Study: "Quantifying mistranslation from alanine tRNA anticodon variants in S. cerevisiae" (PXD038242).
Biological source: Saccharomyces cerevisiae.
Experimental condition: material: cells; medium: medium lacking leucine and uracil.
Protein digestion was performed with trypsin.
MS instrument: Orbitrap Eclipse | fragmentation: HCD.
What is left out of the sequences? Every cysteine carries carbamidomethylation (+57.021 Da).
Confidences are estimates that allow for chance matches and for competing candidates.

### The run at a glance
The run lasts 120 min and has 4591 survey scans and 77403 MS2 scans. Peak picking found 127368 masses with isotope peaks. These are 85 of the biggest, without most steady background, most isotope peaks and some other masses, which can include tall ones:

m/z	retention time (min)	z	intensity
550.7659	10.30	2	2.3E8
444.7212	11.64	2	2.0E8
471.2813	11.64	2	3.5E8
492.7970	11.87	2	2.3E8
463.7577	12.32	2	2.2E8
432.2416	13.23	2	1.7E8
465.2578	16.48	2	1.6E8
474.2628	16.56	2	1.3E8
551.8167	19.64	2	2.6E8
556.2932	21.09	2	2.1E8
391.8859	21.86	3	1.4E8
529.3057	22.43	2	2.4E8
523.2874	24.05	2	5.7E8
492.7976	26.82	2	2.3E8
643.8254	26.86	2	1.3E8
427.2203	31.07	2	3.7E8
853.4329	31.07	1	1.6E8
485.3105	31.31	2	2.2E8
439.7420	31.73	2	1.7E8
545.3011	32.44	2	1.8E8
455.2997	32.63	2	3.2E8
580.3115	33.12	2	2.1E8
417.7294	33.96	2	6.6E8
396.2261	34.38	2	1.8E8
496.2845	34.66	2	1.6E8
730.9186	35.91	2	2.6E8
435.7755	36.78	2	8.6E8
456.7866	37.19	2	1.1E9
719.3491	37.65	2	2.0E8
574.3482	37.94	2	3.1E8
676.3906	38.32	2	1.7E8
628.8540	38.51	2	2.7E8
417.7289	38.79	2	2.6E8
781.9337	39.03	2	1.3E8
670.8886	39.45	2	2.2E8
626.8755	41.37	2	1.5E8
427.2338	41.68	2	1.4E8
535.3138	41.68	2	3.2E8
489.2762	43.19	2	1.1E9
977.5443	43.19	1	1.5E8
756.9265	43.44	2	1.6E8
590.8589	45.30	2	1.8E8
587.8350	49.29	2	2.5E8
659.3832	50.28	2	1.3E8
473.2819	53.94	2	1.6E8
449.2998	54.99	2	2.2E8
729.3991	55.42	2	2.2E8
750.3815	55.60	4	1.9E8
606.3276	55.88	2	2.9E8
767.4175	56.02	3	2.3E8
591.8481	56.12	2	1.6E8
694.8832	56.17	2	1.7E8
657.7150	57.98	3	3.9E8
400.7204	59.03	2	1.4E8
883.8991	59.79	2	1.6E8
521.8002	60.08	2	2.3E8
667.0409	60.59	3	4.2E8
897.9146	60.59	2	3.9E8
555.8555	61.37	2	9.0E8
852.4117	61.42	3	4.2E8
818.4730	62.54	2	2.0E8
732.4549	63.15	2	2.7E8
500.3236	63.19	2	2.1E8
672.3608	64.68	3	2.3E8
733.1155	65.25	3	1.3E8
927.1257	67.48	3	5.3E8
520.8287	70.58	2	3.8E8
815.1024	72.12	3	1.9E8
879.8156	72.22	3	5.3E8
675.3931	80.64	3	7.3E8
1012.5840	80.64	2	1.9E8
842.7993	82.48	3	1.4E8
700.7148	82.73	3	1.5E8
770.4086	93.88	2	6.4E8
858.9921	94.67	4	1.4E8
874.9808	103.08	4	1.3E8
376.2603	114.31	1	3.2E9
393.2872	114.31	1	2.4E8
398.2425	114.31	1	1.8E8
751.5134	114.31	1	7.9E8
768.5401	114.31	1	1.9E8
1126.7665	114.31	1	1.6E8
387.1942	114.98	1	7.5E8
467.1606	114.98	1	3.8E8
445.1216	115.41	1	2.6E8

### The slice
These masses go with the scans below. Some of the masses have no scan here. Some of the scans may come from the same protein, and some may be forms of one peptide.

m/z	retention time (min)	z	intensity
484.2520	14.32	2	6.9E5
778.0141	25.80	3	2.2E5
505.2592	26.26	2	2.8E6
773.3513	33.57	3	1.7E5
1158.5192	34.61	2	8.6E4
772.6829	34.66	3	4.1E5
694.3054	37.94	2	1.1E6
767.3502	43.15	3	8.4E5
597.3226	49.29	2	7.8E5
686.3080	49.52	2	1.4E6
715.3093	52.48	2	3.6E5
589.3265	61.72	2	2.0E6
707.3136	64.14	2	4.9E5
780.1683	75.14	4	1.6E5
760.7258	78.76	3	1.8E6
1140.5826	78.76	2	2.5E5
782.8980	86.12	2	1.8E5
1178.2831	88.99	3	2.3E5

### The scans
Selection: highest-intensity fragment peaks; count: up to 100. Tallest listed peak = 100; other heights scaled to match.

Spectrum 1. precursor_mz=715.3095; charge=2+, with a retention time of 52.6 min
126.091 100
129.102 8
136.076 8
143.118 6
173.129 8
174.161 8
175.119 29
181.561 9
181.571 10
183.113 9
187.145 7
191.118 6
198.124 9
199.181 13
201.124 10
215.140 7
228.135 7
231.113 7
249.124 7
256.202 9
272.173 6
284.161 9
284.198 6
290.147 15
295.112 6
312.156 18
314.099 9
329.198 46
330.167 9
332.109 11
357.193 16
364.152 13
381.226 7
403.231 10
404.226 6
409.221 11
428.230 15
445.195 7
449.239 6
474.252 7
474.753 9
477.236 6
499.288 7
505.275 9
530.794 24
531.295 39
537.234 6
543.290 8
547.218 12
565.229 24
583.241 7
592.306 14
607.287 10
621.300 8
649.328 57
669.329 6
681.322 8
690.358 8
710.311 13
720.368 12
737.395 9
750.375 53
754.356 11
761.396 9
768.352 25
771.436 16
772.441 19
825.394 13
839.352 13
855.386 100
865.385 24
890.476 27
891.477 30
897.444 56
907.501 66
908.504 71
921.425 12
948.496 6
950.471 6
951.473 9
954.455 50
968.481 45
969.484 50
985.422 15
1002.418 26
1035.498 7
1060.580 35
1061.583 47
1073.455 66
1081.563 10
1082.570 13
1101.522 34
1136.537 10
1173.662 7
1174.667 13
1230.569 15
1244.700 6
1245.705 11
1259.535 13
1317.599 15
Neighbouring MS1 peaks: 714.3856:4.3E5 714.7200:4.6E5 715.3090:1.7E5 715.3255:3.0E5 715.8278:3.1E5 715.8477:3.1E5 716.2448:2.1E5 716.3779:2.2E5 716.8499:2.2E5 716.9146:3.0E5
What it could be:
  (ac)-SSDLCAFSTM(ox)PR 0.35
From: Protein transport protein SEC24 (SEC24, P40482) (or a close relative), if the peptide is right
What each peak is: 175.12 is y1, 272.17 is y2, 607.29 is y5, 754.36 is y6, 825.39 is y7, 985.42 is y8, 332.11 is b3, 445.20 is b4, 543.29 is y5-64, 690.36 is y6-64, 761.40 is y7-64, 921.43 is y8-64, 314.10 is b3-18

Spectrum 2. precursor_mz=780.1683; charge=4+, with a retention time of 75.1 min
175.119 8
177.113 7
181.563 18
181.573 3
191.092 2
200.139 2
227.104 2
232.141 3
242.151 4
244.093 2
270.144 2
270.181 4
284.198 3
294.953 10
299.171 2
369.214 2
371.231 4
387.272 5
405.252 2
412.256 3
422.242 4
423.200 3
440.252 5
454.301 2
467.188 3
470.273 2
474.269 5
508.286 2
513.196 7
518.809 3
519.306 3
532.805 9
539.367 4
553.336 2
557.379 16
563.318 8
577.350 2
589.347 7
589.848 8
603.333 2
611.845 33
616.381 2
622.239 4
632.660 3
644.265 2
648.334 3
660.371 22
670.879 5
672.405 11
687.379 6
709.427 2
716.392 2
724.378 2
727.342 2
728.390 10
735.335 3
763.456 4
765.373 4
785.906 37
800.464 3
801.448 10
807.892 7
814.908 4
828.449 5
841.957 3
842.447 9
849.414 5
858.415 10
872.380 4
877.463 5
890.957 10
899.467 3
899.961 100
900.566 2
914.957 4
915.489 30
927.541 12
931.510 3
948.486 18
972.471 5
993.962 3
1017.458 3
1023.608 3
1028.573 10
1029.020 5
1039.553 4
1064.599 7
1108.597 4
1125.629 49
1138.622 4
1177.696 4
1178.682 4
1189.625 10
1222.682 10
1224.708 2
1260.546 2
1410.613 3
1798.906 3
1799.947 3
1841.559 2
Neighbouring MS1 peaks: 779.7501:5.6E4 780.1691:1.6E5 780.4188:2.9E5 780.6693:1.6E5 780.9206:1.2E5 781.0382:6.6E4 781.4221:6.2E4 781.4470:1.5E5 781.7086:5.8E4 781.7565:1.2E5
What it could be:
  GLVIRPYQHLYDDIDPPPLNEDGLIVR 0.99
From: Protein transport protein SEC24 (SEC24, P40482)
What each peak is: 175.12 is y1, 387.27 is y3, 557.38 is y5, 672.41 is y6, 801.45 is y7, 915.49 is y8, 1028.57 is y9, 1125.63 is y10, 563.32 is y10^2, 1222.68 is y11, 611.85 is y11^2, 660.37 is y12^2, 270.18 is b3, 539.37 is b5, 927.54 is b8, 1064.60 is b9, 532.81 is b9^2, 1177.70 is b10, 589.35 is b10^2, 670.88 is b11^2, 728.39 is b12^2, 785.91 is b13^2, 842.45 is b14^2, 1798.91 is b15, 899.96 is b15^2, 948.49 is b16^2, 632.66 is b16^3, 1108.60 is y10-17, 603.33 is y11-17^2, 890.96 is b15-18^2, 244.09 is int NE, 284.20 is int GLI, 405.25 is int PPPL, 422.24 is int PPLN, 648.33 is int PPPLNE, 589.85 is b10^2 M+1

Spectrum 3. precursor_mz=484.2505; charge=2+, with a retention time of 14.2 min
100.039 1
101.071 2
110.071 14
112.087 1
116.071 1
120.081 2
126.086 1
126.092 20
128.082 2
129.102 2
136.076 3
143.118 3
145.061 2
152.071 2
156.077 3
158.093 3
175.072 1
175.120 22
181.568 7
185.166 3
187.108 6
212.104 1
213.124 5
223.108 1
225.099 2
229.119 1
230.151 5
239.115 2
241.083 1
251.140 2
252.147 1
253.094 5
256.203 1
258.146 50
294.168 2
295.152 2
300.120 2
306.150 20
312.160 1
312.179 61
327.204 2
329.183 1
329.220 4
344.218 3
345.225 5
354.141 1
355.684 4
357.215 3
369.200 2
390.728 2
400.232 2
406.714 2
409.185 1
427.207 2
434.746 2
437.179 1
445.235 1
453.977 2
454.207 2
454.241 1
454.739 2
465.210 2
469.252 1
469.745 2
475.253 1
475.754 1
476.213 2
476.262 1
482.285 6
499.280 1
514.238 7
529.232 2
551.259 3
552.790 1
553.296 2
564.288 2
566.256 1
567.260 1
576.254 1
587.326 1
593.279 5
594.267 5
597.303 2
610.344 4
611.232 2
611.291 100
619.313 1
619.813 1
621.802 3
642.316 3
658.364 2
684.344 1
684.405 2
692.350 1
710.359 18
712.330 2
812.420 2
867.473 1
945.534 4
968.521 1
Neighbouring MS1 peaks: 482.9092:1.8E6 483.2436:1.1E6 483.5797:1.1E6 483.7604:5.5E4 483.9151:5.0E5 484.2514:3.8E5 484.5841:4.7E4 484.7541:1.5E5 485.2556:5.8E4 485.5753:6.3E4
What it could be:
  SGIVPSDHR 0.90
From: Protein transport protein SEC24 (SEC24, P40482)
What each peak is: 175.12 is y1, 312.18 is y2, 427.21 is y3, 514.24 is y4, 611.29 is y5, 306.15 is y5^2, 710.36 is y6, 355.68 is y6^2, 145.06 is b2, 258.15 is b3, 357.22 is b4, 158.09 is y1-17, 294.17 is y2-18, 295.15 is y2-17, 593.28 is y5-18, 594.27 is y5-17, 692.35 is y6-18, 230.15 is a3, 329.22 is a4, 225.10 is int DH-28, 253.09 is int DH, 300.12 is int PSD, 437.18 is int PSDH, 110.07 is immonium H, 112.09 is immonium R-17

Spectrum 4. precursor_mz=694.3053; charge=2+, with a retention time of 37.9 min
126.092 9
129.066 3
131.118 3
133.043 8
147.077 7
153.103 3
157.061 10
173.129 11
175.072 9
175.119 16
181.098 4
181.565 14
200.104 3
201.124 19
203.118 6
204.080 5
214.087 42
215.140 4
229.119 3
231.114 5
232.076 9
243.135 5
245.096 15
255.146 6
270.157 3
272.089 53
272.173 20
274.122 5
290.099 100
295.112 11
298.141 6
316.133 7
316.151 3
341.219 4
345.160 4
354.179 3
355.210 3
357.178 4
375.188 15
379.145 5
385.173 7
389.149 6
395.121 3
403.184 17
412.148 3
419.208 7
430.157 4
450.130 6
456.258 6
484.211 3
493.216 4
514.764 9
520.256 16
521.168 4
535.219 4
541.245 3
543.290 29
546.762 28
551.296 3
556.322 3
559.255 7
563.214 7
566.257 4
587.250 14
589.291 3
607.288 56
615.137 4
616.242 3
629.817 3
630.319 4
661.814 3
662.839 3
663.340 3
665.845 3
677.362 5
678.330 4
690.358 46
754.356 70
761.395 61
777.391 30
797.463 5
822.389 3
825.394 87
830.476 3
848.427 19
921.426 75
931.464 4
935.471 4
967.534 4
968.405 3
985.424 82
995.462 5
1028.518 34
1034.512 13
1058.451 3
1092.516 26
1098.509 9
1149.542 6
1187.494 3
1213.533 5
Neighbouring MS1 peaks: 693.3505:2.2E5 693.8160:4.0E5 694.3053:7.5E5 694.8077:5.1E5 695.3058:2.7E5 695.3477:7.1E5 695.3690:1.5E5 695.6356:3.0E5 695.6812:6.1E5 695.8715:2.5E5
What it could be:
  SSDLCAFSTM(ox)PR 0.99
From: Protein transport protein SEC24 (SEC24, P40482) (or a close relative)
What each peak is: 175.12 is y1, 272.17 is y2, 419.21 is y3, 520.26 is y4, 607.29 is y5, 754.36 is y6, 825.39 is y7, 985.42 is y8, 493.22 is y8^2, 1098.51 is y9, 1213.53 is y10, 175.07 is b2, 290.10 is b3, 403.18 is b4, 563.21 is b5, 255.15 is y2-17, 355.21 is y3-64, 456.26 is y4-64, 543.29 is y5-64, 690.36 is y6-64, 761.40 is y7-64, 921.43 is y8-64, 968.41 is y8-17, 484.21 is y8-18^2, 1034.51 is y9-64, 541.25 is y9-17^2, 1149.54 is y10-64, 157.06 is b2-18, 272.09 is b3-18, 385.17 is b4-18, 616.24 is b6-18, 147.08 is a2, 375.19 is a4, 535.22 is a5, 201.12 is int DL-28, 204.08 is int CA-28, 229.12 is int DL, 232.08 is int CA, 245.10 is int M(ox)P, 274.12 is int LC, 298.14 is int SDL-18, 316.15 is int SDL, 345.16 is int LCA, 379.15 is int CAF, 389.15 is int DLC, 133.04 is immonium C(cam)

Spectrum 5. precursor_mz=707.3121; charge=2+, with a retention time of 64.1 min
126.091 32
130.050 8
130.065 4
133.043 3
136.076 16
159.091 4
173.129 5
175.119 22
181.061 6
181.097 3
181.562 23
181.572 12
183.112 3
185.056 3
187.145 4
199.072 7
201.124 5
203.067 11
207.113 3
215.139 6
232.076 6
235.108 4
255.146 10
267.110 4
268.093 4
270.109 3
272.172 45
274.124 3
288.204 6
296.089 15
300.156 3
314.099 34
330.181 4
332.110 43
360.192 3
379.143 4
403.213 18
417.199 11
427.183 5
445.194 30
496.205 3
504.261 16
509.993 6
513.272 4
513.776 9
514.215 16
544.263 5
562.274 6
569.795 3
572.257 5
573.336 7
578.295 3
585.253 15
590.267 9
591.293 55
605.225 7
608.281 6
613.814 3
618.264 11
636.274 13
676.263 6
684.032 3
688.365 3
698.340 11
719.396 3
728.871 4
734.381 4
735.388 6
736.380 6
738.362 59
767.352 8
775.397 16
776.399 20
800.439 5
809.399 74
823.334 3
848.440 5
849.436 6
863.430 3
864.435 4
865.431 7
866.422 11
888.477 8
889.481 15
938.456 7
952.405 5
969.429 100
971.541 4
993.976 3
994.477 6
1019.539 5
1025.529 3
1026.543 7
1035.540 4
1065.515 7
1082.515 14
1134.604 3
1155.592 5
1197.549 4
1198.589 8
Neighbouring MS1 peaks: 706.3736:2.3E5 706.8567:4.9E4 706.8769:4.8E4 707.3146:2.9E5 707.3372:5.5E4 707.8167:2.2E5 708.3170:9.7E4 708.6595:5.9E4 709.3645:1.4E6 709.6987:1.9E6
What it could be:
  (ac)-SSDLCAFSTMPR 0.90
From: Protein transport protein SEC24 (SEC24, P40482) (or a close relative)
What each peak is: 175.12 is y1, 272.17 is y2, 403.21 is y3, 504.26 is y4, 591.29 is y5, 738.36 is y6, 809.40 is y7, 969.43 is y8, 1082.52 is y9, 1197.55 is y10, 130.05 is b1, 332.11 is b3, 445.19 is b4, 605.23 is b5, 676.26 is b6, 823.33 is b7, 255.15 is y2-17, 952.41 is y8-17, 590.27 is y10-18^2, 199.07 is b2-18, 314.10 is b3-18, 427.18 is b4-18, 417.20 is a4, 185.06 is int SD-18, 203.07 is int SD, 207.11 is int FS-28, 232.08 is int CA, 235.11 is int FS, 274.12 is int LC, 379.14 is int CAF, 133.04 is immonium C(cam)

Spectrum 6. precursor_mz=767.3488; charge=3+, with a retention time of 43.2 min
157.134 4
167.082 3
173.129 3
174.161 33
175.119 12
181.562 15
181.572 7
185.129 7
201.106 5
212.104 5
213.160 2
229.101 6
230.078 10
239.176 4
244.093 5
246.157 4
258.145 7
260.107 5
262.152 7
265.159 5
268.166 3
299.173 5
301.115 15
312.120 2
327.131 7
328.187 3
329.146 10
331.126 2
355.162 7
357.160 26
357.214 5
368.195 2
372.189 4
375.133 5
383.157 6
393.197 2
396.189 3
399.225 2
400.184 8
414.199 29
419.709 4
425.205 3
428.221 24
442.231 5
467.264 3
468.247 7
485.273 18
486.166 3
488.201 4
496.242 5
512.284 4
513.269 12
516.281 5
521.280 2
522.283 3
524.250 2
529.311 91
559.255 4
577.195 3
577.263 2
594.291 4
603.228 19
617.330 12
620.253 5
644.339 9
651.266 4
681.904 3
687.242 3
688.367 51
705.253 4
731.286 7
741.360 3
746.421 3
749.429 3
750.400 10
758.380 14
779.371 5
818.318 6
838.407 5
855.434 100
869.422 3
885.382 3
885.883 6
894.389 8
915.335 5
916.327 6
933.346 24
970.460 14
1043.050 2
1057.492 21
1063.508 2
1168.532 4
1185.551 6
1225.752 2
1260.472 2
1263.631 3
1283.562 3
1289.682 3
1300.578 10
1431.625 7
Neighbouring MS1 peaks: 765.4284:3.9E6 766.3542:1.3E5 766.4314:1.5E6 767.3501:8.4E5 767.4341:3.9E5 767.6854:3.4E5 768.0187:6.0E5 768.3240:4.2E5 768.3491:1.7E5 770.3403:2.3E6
What it could be:
  LANDVPMQMDQSDPNDPK(ac)SR 0.99
From: Protein transport protein SEC24 (SEC24, P40482)
What each peak is: 175.12 is y1, 262.15 is y2, 529.31 is y4, 265.16 is y4^2, 644.34 is y5, 758.38 is y6, 855.43 is y7, 428.22 is y7^2, 970.46 is y8, 1057.49 is y9, 1185.55 is y10, 1300.58 is y11, 1431.63 is y12, 894.39 is y15^2, 185.13 is b2, 299.17 is b3, 414.20 is b4, 513.27 is b5, 741.36 is b7, 869.42 is b8, 512.28 is y4-17, 838.41 is y7-17, 419.71 is y7-17^2, 1168.53 is y10-17, 1283.56 is y11-17, 885.38 is y15-18^2, 885.88 is y15-17^2, 396.19 is b4-18, 496.24 is b5-17, 157.13 is a2, 485.27 is a5, 201.11 is int PM-28, 212.10 is int PN, 229.10 is int PM, 230.08 is int ND, 244.09 is int DQ, 258.15 is int K(ac)S, 260.11 is int MQ, 268.17 is int PK(ac), 301.12 is int AND, 327.13 is int DPN, 329.15 is int NDV, 331.13 is int DQS, 357.16 is int PMQ, 375.13 is int QMD, 400.18 is int ANDV, 488.20 is int PMQM, 594.29 is int PNDPK(ac), 603.23 is int PMQMD, 731.29 is int PMQMDQ

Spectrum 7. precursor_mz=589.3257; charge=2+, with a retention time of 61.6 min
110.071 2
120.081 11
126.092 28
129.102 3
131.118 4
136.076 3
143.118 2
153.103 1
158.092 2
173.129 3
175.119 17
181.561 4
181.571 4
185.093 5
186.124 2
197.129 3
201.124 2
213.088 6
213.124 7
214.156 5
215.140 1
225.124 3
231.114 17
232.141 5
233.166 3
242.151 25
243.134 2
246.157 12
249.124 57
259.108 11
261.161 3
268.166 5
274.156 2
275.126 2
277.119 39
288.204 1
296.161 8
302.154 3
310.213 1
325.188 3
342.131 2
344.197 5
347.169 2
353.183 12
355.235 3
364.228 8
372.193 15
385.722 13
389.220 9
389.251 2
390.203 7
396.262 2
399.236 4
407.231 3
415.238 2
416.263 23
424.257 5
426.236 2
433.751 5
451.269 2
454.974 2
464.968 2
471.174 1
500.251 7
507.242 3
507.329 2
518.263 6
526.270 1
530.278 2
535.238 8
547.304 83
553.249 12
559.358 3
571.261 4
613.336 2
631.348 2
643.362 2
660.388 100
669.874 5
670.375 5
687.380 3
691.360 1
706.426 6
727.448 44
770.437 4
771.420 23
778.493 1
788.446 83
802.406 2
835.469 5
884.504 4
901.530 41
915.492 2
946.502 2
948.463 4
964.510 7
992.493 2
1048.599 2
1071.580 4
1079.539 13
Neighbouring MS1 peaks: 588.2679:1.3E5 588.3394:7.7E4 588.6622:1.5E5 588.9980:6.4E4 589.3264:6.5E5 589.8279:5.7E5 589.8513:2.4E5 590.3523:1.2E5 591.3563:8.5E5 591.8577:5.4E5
What it could be:
  EFLQIMK(ac)AR 0.99
From: Protein transport protein SEC24 (SEC24, P40482)
What each peak is: 175.12 is y1, 246.16 is y2, 416.26 is y3, 547.30 is y4, 274.16 is y4^2, 660.39 is y5, 788.45 is y6, 901.53 is y7, 451.27 is y7^2, 1048.60 is y8, 277.12 is b2, 390.20 is b3, 518.26 is b4, 631.35 is b5, 158.09 is y1-17, 399.24 is y3-17, 530.28 is y4-17, 643.36 is y5-17, 771.42 is y6-17, 884.50 is y7-17, 259.11 is b2-18, 372.19 is b3-18, 500.25 is b4-18, 613.34 is b5-18, 249.12 is a2, 214.16 is int LQ-28, 233.17 is int FL-28, 242.15 is int LQ, 261.16 is int FL, 302.15 is int MK(ac), 355.24 is int LQI, 389.22 is int FLQ, 415.24 is int IMK(ac), 120.08 is immonium F, 126.09 is immonium K(ac)-17, 143.12 is immonium K(ac)

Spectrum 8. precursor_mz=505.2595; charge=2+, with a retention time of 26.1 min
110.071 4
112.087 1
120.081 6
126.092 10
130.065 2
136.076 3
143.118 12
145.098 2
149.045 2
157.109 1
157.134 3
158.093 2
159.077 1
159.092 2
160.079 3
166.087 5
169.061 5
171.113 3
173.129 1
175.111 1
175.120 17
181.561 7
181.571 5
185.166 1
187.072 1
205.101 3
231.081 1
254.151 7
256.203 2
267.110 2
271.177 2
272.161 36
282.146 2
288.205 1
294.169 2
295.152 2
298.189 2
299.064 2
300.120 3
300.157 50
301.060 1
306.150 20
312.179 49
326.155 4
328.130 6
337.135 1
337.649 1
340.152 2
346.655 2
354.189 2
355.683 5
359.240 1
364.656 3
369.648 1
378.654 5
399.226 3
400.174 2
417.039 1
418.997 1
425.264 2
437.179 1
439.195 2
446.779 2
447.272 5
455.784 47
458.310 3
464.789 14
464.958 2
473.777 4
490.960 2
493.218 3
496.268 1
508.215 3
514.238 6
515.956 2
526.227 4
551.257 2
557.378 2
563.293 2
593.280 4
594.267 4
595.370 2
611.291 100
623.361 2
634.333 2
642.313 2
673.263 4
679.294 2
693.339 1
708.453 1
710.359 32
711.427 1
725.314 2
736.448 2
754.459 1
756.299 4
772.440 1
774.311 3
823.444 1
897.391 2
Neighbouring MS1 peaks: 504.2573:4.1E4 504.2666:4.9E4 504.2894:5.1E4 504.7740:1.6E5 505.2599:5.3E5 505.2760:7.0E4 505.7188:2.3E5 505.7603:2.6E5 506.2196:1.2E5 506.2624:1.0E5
Relative to scan 3, this peptide measures about 42.02 Da heavier. Recurring here: that scan's y1, y2, y4, y5, y5^2, y6 and y6^2. Shifted by that mass: scan 3's b3 to 300.16, b4 to 399.23.
What it could be:
  (ac)-SGIVPSDHR 0.90
From: Protein transport protein SEC24 (SEC24, P40482)
What each peak is: 175.12 is y1, 312.18 is y2, 514.24 is y4, 611.29 is y5, 306.15 is y5^2, 710.36 is y6, 355.68 is y6^2, 823.44 is y7, 187.07 is b2, 300.16 is b3, 399.23 is b4, 157.11 is y1-18, 158.09 is y1-17, 294.17 is y2-18, 295.15 is y2-17, 593.28 is y5-18, 594.27 is y5-17, 693.34 is y6-17, 169.06 is b2-18, 282.15 is b3-18, 159.08 is a2, 272.16 is a3, 143.12 is int GI-28, 171.11 is int GI, 300.12 is int PSD, 437.18 is int PSDH, 110.07 is immonium H, 112.09 is immonium R-17

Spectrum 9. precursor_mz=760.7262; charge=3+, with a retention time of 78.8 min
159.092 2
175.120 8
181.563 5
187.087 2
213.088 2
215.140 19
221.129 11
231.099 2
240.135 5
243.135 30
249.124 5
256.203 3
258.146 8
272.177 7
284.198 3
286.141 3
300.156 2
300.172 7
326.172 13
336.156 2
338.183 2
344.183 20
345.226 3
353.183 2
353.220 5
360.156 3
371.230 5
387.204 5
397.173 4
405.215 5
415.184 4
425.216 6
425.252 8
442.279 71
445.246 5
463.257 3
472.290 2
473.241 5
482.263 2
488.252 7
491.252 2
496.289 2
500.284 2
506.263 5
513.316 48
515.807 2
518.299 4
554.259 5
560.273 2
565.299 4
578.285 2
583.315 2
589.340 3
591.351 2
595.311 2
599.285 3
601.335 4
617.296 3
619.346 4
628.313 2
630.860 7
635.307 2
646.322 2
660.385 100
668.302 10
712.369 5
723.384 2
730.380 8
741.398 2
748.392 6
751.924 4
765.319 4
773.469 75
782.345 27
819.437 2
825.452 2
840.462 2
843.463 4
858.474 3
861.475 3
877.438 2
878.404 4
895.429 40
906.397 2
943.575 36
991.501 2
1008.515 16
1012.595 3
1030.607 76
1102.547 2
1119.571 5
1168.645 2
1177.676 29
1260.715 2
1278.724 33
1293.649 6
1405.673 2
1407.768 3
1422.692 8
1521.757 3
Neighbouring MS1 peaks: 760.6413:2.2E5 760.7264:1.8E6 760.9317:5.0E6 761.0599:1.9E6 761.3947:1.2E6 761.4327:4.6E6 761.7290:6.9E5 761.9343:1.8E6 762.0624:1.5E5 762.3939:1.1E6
What it could be:
  LWASSTLVEDK(ac)ILNNESYR 0.99
From: Protein transport protein SEC24 (SEC24, P40482)
What each peak is: 175.12 is y1, 338.18 is y2, 425.22 is y3, 554.26 is y4, 668.30 is y5, 782.35 is y6, 895.43 is y7, 1008.52 is y8, 1293.65 is y10, 1422.69 is y11, 1521.76 is y12, 300.17 is b2, 646.32 is b6, 858.47 is b8, 1102.55 is b10, 765.32 is y6-17, 878.40 is y7-17, 1405.67 is y11-17, 628.31 is b6-18, 741.40 is b7-18, 840.46 is b8-18, 272.18 is a2, 159.09 is immonium W

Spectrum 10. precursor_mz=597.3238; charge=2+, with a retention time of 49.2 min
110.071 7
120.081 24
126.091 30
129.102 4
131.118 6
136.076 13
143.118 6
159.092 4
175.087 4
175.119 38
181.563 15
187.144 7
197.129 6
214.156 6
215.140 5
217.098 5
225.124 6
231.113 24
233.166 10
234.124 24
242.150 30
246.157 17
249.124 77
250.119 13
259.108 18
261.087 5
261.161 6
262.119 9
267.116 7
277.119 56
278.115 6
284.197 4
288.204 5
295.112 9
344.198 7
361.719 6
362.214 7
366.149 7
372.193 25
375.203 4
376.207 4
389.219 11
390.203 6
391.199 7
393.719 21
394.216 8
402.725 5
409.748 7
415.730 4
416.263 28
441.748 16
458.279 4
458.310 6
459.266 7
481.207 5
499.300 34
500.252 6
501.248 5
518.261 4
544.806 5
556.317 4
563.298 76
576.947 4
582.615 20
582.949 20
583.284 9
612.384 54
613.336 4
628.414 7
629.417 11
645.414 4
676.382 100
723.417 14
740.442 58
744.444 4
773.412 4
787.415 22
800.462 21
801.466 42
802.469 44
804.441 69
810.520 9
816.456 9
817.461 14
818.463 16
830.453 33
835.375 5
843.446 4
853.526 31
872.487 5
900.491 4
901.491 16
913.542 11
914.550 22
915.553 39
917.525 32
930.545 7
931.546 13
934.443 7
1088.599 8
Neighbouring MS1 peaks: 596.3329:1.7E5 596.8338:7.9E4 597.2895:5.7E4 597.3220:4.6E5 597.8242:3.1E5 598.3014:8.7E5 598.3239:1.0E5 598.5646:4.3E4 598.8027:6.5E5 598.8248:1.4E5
Relative to scan 7, this peptide measures about 16.00 Da heavier. Shared peaks include scan 7's b2, b3, b4, y1, y2 and y3. Moved by the same mass, divided by the ion's charge: that scan's y4 to 563.30, y5 to 676.38, y6 to 804.44, y7 to 917.53, y7^2 to 459.27.
What it could be:
  EFLQIM(ox)K(ac)AR 0.99
From: Protein transport protein SEC24 (SEC24, P40482)
What each peak is: 175.12 is y1, 246.16 is y2, 416.26 is y3, 563.30 is y4, 676.38 is y5, 804.44 is y6, 402.73 is y6^2, 917.53 is y7, 459.27 is y7^2, 277.12 is b2, 390.20 is b3, 518.26 is b4, 499.30 is y4-64, 612.38 is y5-64, 740.44 is y6-64, 787.42 is y6-17, 394.22 is y6-17^2, 853.53 is y7-64, 900.49 is y7-17, 259.11 is b2-18, 372.19 is b3-18, 500.25 is b4-18, 613.34 is b5-18, 249.12 is a2, 389.22 is int FLQ, 120.08 is immonium F, 126.09 is immonium K(ac)-17, 143.12 is immonium K(ac)

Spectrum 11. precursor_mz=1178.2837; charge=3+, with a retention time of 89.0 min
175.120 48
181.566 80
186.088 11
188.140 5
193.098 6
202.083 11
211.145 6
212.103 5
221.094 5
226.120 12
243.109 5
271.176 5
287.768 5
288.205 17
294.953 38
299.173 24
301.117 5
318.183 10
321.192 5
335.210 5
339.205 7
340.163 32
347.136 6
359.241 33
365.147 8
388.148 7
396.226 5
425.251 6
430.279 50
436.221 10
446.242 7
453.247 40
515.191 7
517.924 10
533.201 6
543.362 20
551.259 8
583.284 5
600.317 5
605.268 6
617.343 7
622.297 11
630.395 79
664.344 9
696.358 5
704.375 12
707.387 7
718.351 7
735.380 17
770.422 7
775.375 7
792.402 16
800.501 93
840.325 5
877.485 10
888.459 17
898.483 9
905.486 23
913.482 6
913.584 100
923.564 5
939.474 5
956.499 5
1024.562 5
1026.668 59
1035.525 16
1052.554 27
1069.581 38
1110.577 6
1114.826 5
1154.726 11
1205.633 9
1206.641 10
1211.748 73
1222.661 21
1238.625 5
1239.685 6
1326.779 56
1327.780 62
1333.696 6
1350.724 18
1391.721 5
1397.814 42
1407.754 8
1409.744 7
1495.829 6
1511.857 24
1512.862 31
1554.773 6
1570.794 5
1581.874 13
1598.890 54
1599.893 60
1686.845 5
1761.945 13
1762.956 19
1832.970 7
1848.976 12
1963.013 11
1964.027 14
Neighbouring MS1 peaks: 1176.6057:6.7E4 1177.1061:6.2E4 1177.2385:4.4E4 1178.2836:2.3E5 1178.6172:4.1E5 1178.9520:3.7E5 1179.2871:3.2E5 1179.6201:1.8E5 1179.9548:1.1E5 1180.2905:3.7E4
What it could be: none found

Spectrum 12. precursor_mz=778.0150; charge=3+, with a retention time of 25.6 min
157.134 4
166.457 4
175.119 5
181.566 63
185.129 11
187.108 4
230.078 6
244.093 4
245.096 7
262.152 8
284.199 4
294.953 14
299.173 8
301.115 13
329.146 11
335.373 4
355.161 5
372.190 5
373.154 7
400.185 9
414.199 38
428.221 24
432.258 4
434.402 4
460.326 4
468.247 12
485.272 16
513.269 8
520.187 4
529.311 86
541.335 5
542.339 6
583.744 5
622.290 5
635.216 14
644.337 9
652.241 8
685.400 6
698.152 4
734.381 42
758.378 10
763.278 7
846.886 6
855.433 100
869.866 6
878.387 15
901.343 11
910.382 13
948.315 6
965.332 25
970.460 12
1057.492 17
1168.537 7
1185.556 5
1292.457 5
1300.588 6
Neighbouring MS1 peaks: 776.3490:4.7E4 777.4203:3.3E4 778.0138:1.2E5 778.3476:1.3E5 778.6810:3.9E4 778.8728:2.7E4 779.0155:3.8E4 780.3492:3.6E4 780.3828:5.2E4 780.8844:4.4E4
Compared with scan 6, this peptide measures about 32.00 Da heavier. Shared peaks include that scan's y5, y6, y7, y7^2, y8, y9, y10 and y11. Moved by the same mass, divided by the ion's charge: scan 6's y15^2 to 910.38.
What it could be:
  LANDVPM(ox)QM(ox)DQSDPNDPK(ac)SR 0.99
From: Protein transport protein SEC24 (SEC24, P40482)
What each peak is: 175.12 is y1, 262.15 is y2, 432.26 is y3, 529.31 is y4, 644.34 is y5, 758.38 is y6, 855.43 is y7, 428.22 is y7^2, 970.46 is y8, 1057.49 is y9, 1185.56 is y10, 1300.59 is y11, 910.38 is y15^2, 185.13 is b2, 299.17 is b3, 414.20 is b4, 513.27 is b5, 878.39 is y15-64^2, 157.13 is a2, 485.27 is a5, 230.08 is int ND, 244.09 is int DQ, 245.10 is int PM(ox), 301.12 is int AND, 329.15 is int NDV, 373.15 is int PM(ox)Q, 400.19 is int ANDV, 520.19 is int PM(ox)QM(ox), 635.22 is int PM(ox)QM(ox)D, 763.28 is int PM(ox)QM(ox)DQ

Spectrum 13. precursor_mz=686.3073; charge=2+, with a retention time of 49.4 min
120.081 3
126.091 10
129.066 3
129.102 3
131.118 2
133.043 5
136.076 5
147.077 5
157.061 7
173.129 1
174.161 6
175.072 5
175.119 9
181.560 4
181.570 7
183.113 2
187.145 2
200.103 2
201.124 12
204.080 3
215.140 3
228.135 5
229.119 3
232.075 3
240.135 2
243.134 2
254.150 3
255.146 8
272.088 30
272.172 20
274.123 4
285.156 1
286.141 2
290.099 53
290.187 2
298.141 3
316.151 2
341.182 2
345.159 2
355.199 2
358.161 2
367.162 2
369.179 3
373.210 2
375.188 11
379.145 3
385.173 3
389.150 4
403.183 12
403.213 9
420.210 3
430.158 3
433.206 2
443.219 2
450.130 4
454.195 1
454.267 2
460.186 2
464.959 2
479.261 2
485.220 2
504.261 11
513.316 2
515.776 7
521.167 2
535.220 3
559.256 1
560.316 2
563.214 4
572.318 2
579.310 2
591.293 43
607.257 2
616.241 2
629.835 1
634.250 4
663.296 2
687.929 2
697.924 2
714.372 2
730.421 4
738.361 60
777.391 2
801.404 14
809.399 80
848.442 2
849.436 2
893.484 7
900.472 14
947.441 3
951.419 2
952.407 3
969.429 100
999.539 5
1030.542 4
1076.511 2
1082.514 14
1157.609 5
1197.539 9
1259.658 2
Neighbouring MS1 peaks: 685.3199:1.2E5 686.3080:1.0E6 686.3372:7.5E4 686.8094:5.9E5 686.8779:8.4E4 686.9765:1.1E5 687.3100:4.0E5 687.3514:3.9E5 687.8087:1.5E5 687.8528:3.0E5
Against scan 4, this peptide measures about 16.00 Da lighter. Shared peaks include that scan's b2, b3, b4, b5, y1 and y2. Moved by the same mass: that scan's y3 to 403.21, y4 to 504.26, y5 to 591.29, y6 to 738.36, y7 to 809.40.
What it could be:
  SSDLCAFSTMPR 0.99
From: Protein transport protein SEC24 (SEC24, P40482) (or a close relative)
What each peak is: 175.12 is y1, 272.17 is y2, 403.21 is y3, 504.26 is y4, 591.29 is y5, 738.36 is y6, 809.40 is y7, 969.43 is y8, 485.22 is y8^2, 1082.51 is y9, 1197.54 is y10, 175.07 is b2, 290.10 is b3, 403.18 is b4, 563.21 is b5, 634.25 is b6, 255.15 is y2-17, 951.42 is y8-18, 952.41 is y8-17, 157.06 is b2-18, 272.09 is b3-18, 385.17 is b4-18, 616.24 is b6-18, 147.08 is a2, 375.19 is a4, 535.22 is a5, 201.12 is int DL-28, 204.08 is int CA-28, 229.12 is int DL, 232.08 is int CA, 274.12 is int LC, 298.14 is int SDL-18, 316.15 is int SDL, 345.16 is int LCA, 379.15 is int CAF, 389.15 is int DLC, 460.19 is int DLCA, 120.08 is immonium F, 133.04 is immonium C(cam)

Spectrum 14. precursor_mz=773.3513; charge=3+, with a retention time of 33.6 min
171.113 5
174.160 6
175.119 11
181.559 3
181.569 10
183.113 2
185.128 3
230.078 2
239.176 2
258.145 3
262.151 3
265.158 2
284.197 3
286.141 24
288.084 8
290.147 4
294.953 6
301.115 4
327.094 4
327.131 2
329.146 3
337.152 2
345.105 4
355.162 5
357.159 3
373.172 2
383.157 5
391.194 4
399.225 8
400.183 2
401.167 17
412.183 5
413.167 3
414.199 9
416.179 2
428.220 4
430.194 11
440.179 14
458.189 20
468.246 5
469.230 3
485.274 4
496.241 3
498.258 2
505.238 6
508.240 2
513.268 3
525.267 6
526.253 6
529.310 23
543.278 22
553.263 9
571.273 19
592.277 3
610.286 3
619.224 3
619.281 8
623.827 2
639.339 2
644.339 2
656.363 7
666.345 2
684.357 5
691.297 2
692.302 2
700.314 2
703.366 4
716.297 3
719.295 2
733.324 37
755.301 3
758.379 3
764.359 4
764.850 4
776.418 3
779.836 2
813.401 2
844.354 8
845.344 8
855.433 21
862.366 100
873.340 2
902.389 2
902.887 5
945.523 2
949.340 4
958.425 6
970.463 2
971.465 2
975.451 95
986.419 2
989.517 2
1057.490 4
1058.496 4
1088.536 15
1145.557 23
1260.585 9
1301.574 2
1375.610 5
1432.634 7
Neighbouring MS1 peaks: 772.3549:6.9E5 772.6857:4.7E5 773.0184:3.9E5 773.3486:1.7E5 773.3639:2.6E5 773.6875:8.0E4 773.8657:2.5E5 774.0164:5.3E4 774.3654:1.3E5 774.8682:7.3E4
What it could be:
  LANDVPMQM(ox)DQSDPNDPK(ac)SR via the M+2 peak 0.55
  LANDVPM(ox)QMDQSDPNDPK(ac)SR via the M+2 peak 0.35
Too few site-determining ions to place the modification firmly.
From: Protein transport protein SEC24 (SEC24, P40482)
What each peak is for the leading candidate: 175.12 is y1, 262.15 is y2, 529.31 is y4, 265.16 is y4^2, 644.34 is y5, 758.38 is y6, 855.43 is y7, 428.22 is y7^2, 970.46 is y8, 1057.49 is y9, 902.39 is y15^2, 185.13 is b2, 414.20 is b4, 513.27 is b5, 845.34 is y14-17^2, 496.24 is b5-17, 485.27 is a5, 902.89 is y15^2 M+1, 971.47 is y8 M+1, 1058.50 is y9 M+1

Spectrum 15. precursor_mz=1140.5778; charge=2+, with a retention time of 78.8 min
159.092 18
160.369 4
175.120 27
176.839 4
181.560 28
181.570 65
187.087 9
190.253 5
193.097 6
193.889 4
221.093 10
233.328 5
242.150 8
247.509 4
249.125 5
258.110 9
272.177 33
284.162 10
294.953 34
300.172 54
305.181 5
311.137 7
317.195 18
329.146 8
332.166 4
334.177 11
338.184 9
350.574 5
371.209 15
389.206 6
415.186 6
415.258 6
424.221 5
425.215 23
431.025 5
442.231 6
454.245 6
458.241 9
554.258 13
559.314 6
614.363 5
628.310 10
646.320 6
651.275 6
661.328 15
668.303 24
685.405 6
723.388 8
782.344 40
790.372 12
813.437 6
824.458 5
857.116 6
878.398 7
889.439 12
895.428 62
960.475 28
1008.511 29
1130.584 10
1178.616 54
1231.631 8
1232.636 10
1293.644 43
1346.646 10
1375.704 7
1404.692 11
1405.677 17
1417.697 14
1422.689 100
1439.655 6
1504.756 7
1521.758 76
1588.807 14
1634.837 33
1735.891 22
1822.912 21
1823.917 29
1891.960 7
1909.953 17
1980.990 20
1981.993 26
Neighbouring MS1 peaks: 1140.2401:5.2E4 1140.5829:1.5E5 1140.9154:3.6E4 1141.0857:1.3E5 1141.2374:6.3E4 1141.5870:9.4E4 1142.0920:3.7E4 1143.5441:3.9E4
Same neutral mass as scan 9, in a different charge state and at about the same time. The peaks in common include scan 9's y4, y5, y6, y7, y8, y10, y11 and y12.
What it could be:
  LWASSTLVEDK(ac)ILNNESYR 0.90
From: Protein transport protein SEC24 (SEC24, P40482)
What each peak is: 175.12 is y1, 338.18 is y2, 425.22 is y3, 554.26 is y4, 668.30 is y5, 782.34 is y6, 895.43 is y7, 1008.51 is y8, 1178.62 is y9, 1293.64 is y10, 1422.69 is y11, 1521.76 is y12, 1634.84 is y13, 1735.89 is y14, 1822.91 is y15, 1909.95 is y16, 1980.99 is y17, 300.17 is b2, 371.21 is b3, 458.24 is b4, 646.32 is b6, 651.28 is y5-17, 878.40 is y7-17, 628.31 is b6-18, 272.18 is a2, 389.21 is int SSTL, 415.19 is int EDK(ac), 159.09 is immonium W, 1823.92 is y15 M+1, 1981.99 is y17 M+1

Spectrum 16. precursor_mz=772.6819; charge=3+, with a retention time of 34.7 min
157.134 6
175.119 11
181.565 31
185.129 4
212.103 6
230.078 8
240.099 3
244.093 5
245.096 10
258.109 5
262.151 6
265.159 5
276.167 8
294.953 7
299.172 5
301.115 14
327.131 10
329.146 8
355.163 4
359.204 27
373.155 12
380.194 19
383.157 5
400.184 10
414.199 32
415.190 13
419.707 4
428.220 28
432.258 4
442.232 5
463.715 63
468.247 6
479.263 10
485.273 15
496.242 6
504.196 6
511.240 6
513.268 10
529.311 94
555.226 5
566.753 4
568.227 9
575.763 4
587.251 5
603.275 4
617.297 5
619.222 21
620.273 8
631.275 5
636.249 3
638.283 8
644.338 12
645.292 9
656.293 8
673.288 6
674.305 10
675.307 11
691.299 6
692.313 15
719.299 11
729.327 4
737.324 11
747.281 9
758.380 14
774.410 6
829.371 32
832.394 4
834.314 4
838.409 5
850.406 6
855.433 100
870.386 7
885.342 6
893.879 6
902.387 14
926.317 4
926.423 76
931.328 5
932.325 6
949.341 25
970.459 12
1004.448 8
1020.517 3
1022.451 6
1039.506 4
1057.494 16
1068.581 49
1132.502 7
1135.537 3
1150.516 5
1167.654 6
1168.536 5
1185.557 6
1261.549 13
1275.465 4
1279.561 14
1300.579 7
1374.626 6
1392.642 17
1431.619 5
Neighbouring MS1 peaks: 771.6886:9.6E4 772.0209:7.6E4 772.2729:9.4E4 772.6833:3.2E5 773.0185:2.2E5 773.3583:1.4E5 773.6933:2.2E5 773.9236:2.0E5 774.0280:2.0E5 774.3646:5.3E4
Against scan 12, the neutral mass is about 16.00 Da lighter. Shared peaks include that scan's y5, y6, y7, y7^2, y8, y9, y10 and y11. Moved by the same mass, divided by the ion's charge: that scan's y15^2 to 902.39.
What it could be:
  LANDVPM(ox)QMDQSDPNDPK(ac)SR 0.90
  LANDVPMQM(ox)DQSDPNDPK(ac)SR 0.10
Too few site-determining ions to place the modification firmly.
From: Protein transport protein SEC24 (SEC24, P40482)
What each peak is for the leading candidate: 175.12 is y1, 262.15 is y2, 432.26 is y3, 529.31 is y4, 265.16 is y4^2, 644.34 is y5, 758.38 is y6, 855.43 is y7, 428.22 is y7^2, 970.46 is y8, 1057.49 is y9, 1185.56 is y10, 1300.58 is y11, 1431.62 is y12, 902.39 is y15^2, 673.29 is y17^3, 185.13 is b2, 299.17 is b3, 414.20 is b4, 513.27 is b5, 838.41 is y7-17, 419.71 is y7-17^2, 870.39 is y15-64^2, 893.88 is y15-17^2, 496.24 is b5-17, 157.13 is a2, 485.27 is a5, 301.12 is int AND, 327.13 is int DPN, 329.15 is int NDV, 373.16 is int PM(ox)Q, 400.18 is int ANDV, 504.20 is int PM(ox)QM, 619.22 is int PM(ox)QMD, 747.28 is int PM(ox)QMDQ

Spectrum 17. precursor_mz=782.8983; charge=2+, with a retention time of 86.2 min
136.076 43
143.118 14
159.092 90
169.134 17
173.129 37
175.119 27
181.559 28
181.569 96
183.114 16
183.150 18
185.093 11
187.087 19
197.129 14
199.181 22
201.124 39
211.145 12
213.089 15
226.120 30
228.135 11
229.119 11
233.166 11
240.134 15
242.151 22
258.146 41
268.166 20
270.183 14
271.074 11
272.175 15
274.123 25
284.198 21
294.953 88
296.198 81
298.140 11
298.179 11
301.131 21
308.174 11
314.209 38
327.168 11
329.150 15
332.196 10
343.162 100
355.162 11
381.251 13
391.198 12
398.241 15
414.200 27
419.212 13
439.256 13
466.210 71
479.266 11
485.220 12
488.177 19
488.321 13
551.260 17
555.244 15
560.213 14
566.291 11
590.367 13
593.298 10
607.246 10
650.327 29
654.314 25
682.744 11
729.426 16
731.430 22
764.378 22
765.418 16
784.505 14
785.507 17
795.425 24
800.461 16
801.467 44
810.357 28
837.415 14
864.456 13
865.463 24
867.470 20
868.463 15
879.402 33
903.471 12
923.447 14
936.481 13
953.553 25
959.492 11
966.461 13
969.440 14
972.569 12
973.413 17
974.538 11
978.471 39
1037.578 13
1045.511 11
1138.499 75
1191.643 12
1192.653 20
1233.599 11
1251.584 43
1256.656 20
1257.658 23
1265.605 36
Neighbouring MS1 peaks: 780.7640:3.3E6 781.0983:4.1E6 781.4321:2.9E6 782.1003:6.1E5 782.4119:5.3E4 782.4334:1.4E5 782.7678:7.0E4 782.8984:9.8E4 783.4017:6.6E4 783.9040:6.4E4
What it could be:
  ISILCVDNAIHYF 0.99
From: Protein transport protein SEC24 (SEC24, P40482)
What each peak is: 329.15 is y2, 466.21 is y3, 650.33 is y5, 764.38 is y6, 879.40 is y7, 978.47 is y8, 1138.50 is y9, 1251.58 is y10, 201.12 is b2, 314.21 is b3, 183.11 is b2-18, 296.20 is b3-18, 173.13 is a2, 414.20 is int DNAI, 136.08 is immonium Y

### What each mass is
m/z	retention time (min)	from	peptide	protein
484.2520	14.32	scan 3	SGIVPSDHR	SEC24
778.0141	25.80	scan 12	LANDVPM(ox)QM(ox)DQSDPNDPK(ac)SR	SEC24
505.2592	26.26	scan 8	(ac)-SGIVPSDHR	SEC24
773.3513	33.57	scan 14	LANDVPMQM(ox)DQSDPNDPK(ac)SR via the M+2 peak (site uncertain)	SEC24
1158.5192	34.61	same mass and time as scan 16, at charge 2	LANDVPM(ox)QMDQSDPNDPK(ac)SR (site uncertain)	SEC24
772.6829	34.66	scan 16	LANDVPM(ox)QMDQSDPNDPK(ac)SR (site uncertain)	SEC24
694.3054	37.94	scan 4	SSDLCAFSTM(ox)PR	SEC24 (or a close relative)
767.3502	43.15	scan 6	LANDVPMQMDQSDPNDPK(ac)SR	SEC24
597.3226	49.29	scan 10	EFLQIM(ox)K(ac)AR	SEC24
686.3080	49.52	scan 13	SSDLCAFSTMPR	SEC24 (or a close relative)
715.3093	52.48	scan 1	(ac)-SSDLCAFSTM(ox)PR (only a guess)	SEC24 (or a close relative), if the peptide is right
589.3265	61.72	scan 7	EFLQIMK(ac)AR	SEC24
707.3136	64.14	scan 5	(ac)-SSDLCAFSTMPR	SEC24 (or a close relative)
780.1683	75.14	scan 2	GLVIRPYQHLYDDIDPPPLNEDGLIVR	SEC24
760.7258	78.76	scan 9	LWASSTLVEDK(ac)ILNNESYR	SEC24
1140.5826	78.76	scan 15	LWASSTLVEDK(ac)ILNNESYR	SEC24
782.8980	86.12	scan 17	ISILCVDNAIHYF	SEC24
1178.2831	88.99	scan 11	unassigned	-

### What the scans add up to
- Scans 2, 3, 4, 5, 6, 7, 8, 9, 10, 12, 13, 14, 15, 16 and 17: 7 peptides of Protein transport protein SEC24 (SEC24, P40482). These scans cover residues 204-230, 258-277, 345-357, 579-590, 725-733 and 896-923 of its 926 residues. 1 of the peptides could also come from a close relative. Scan 1 may belong here too.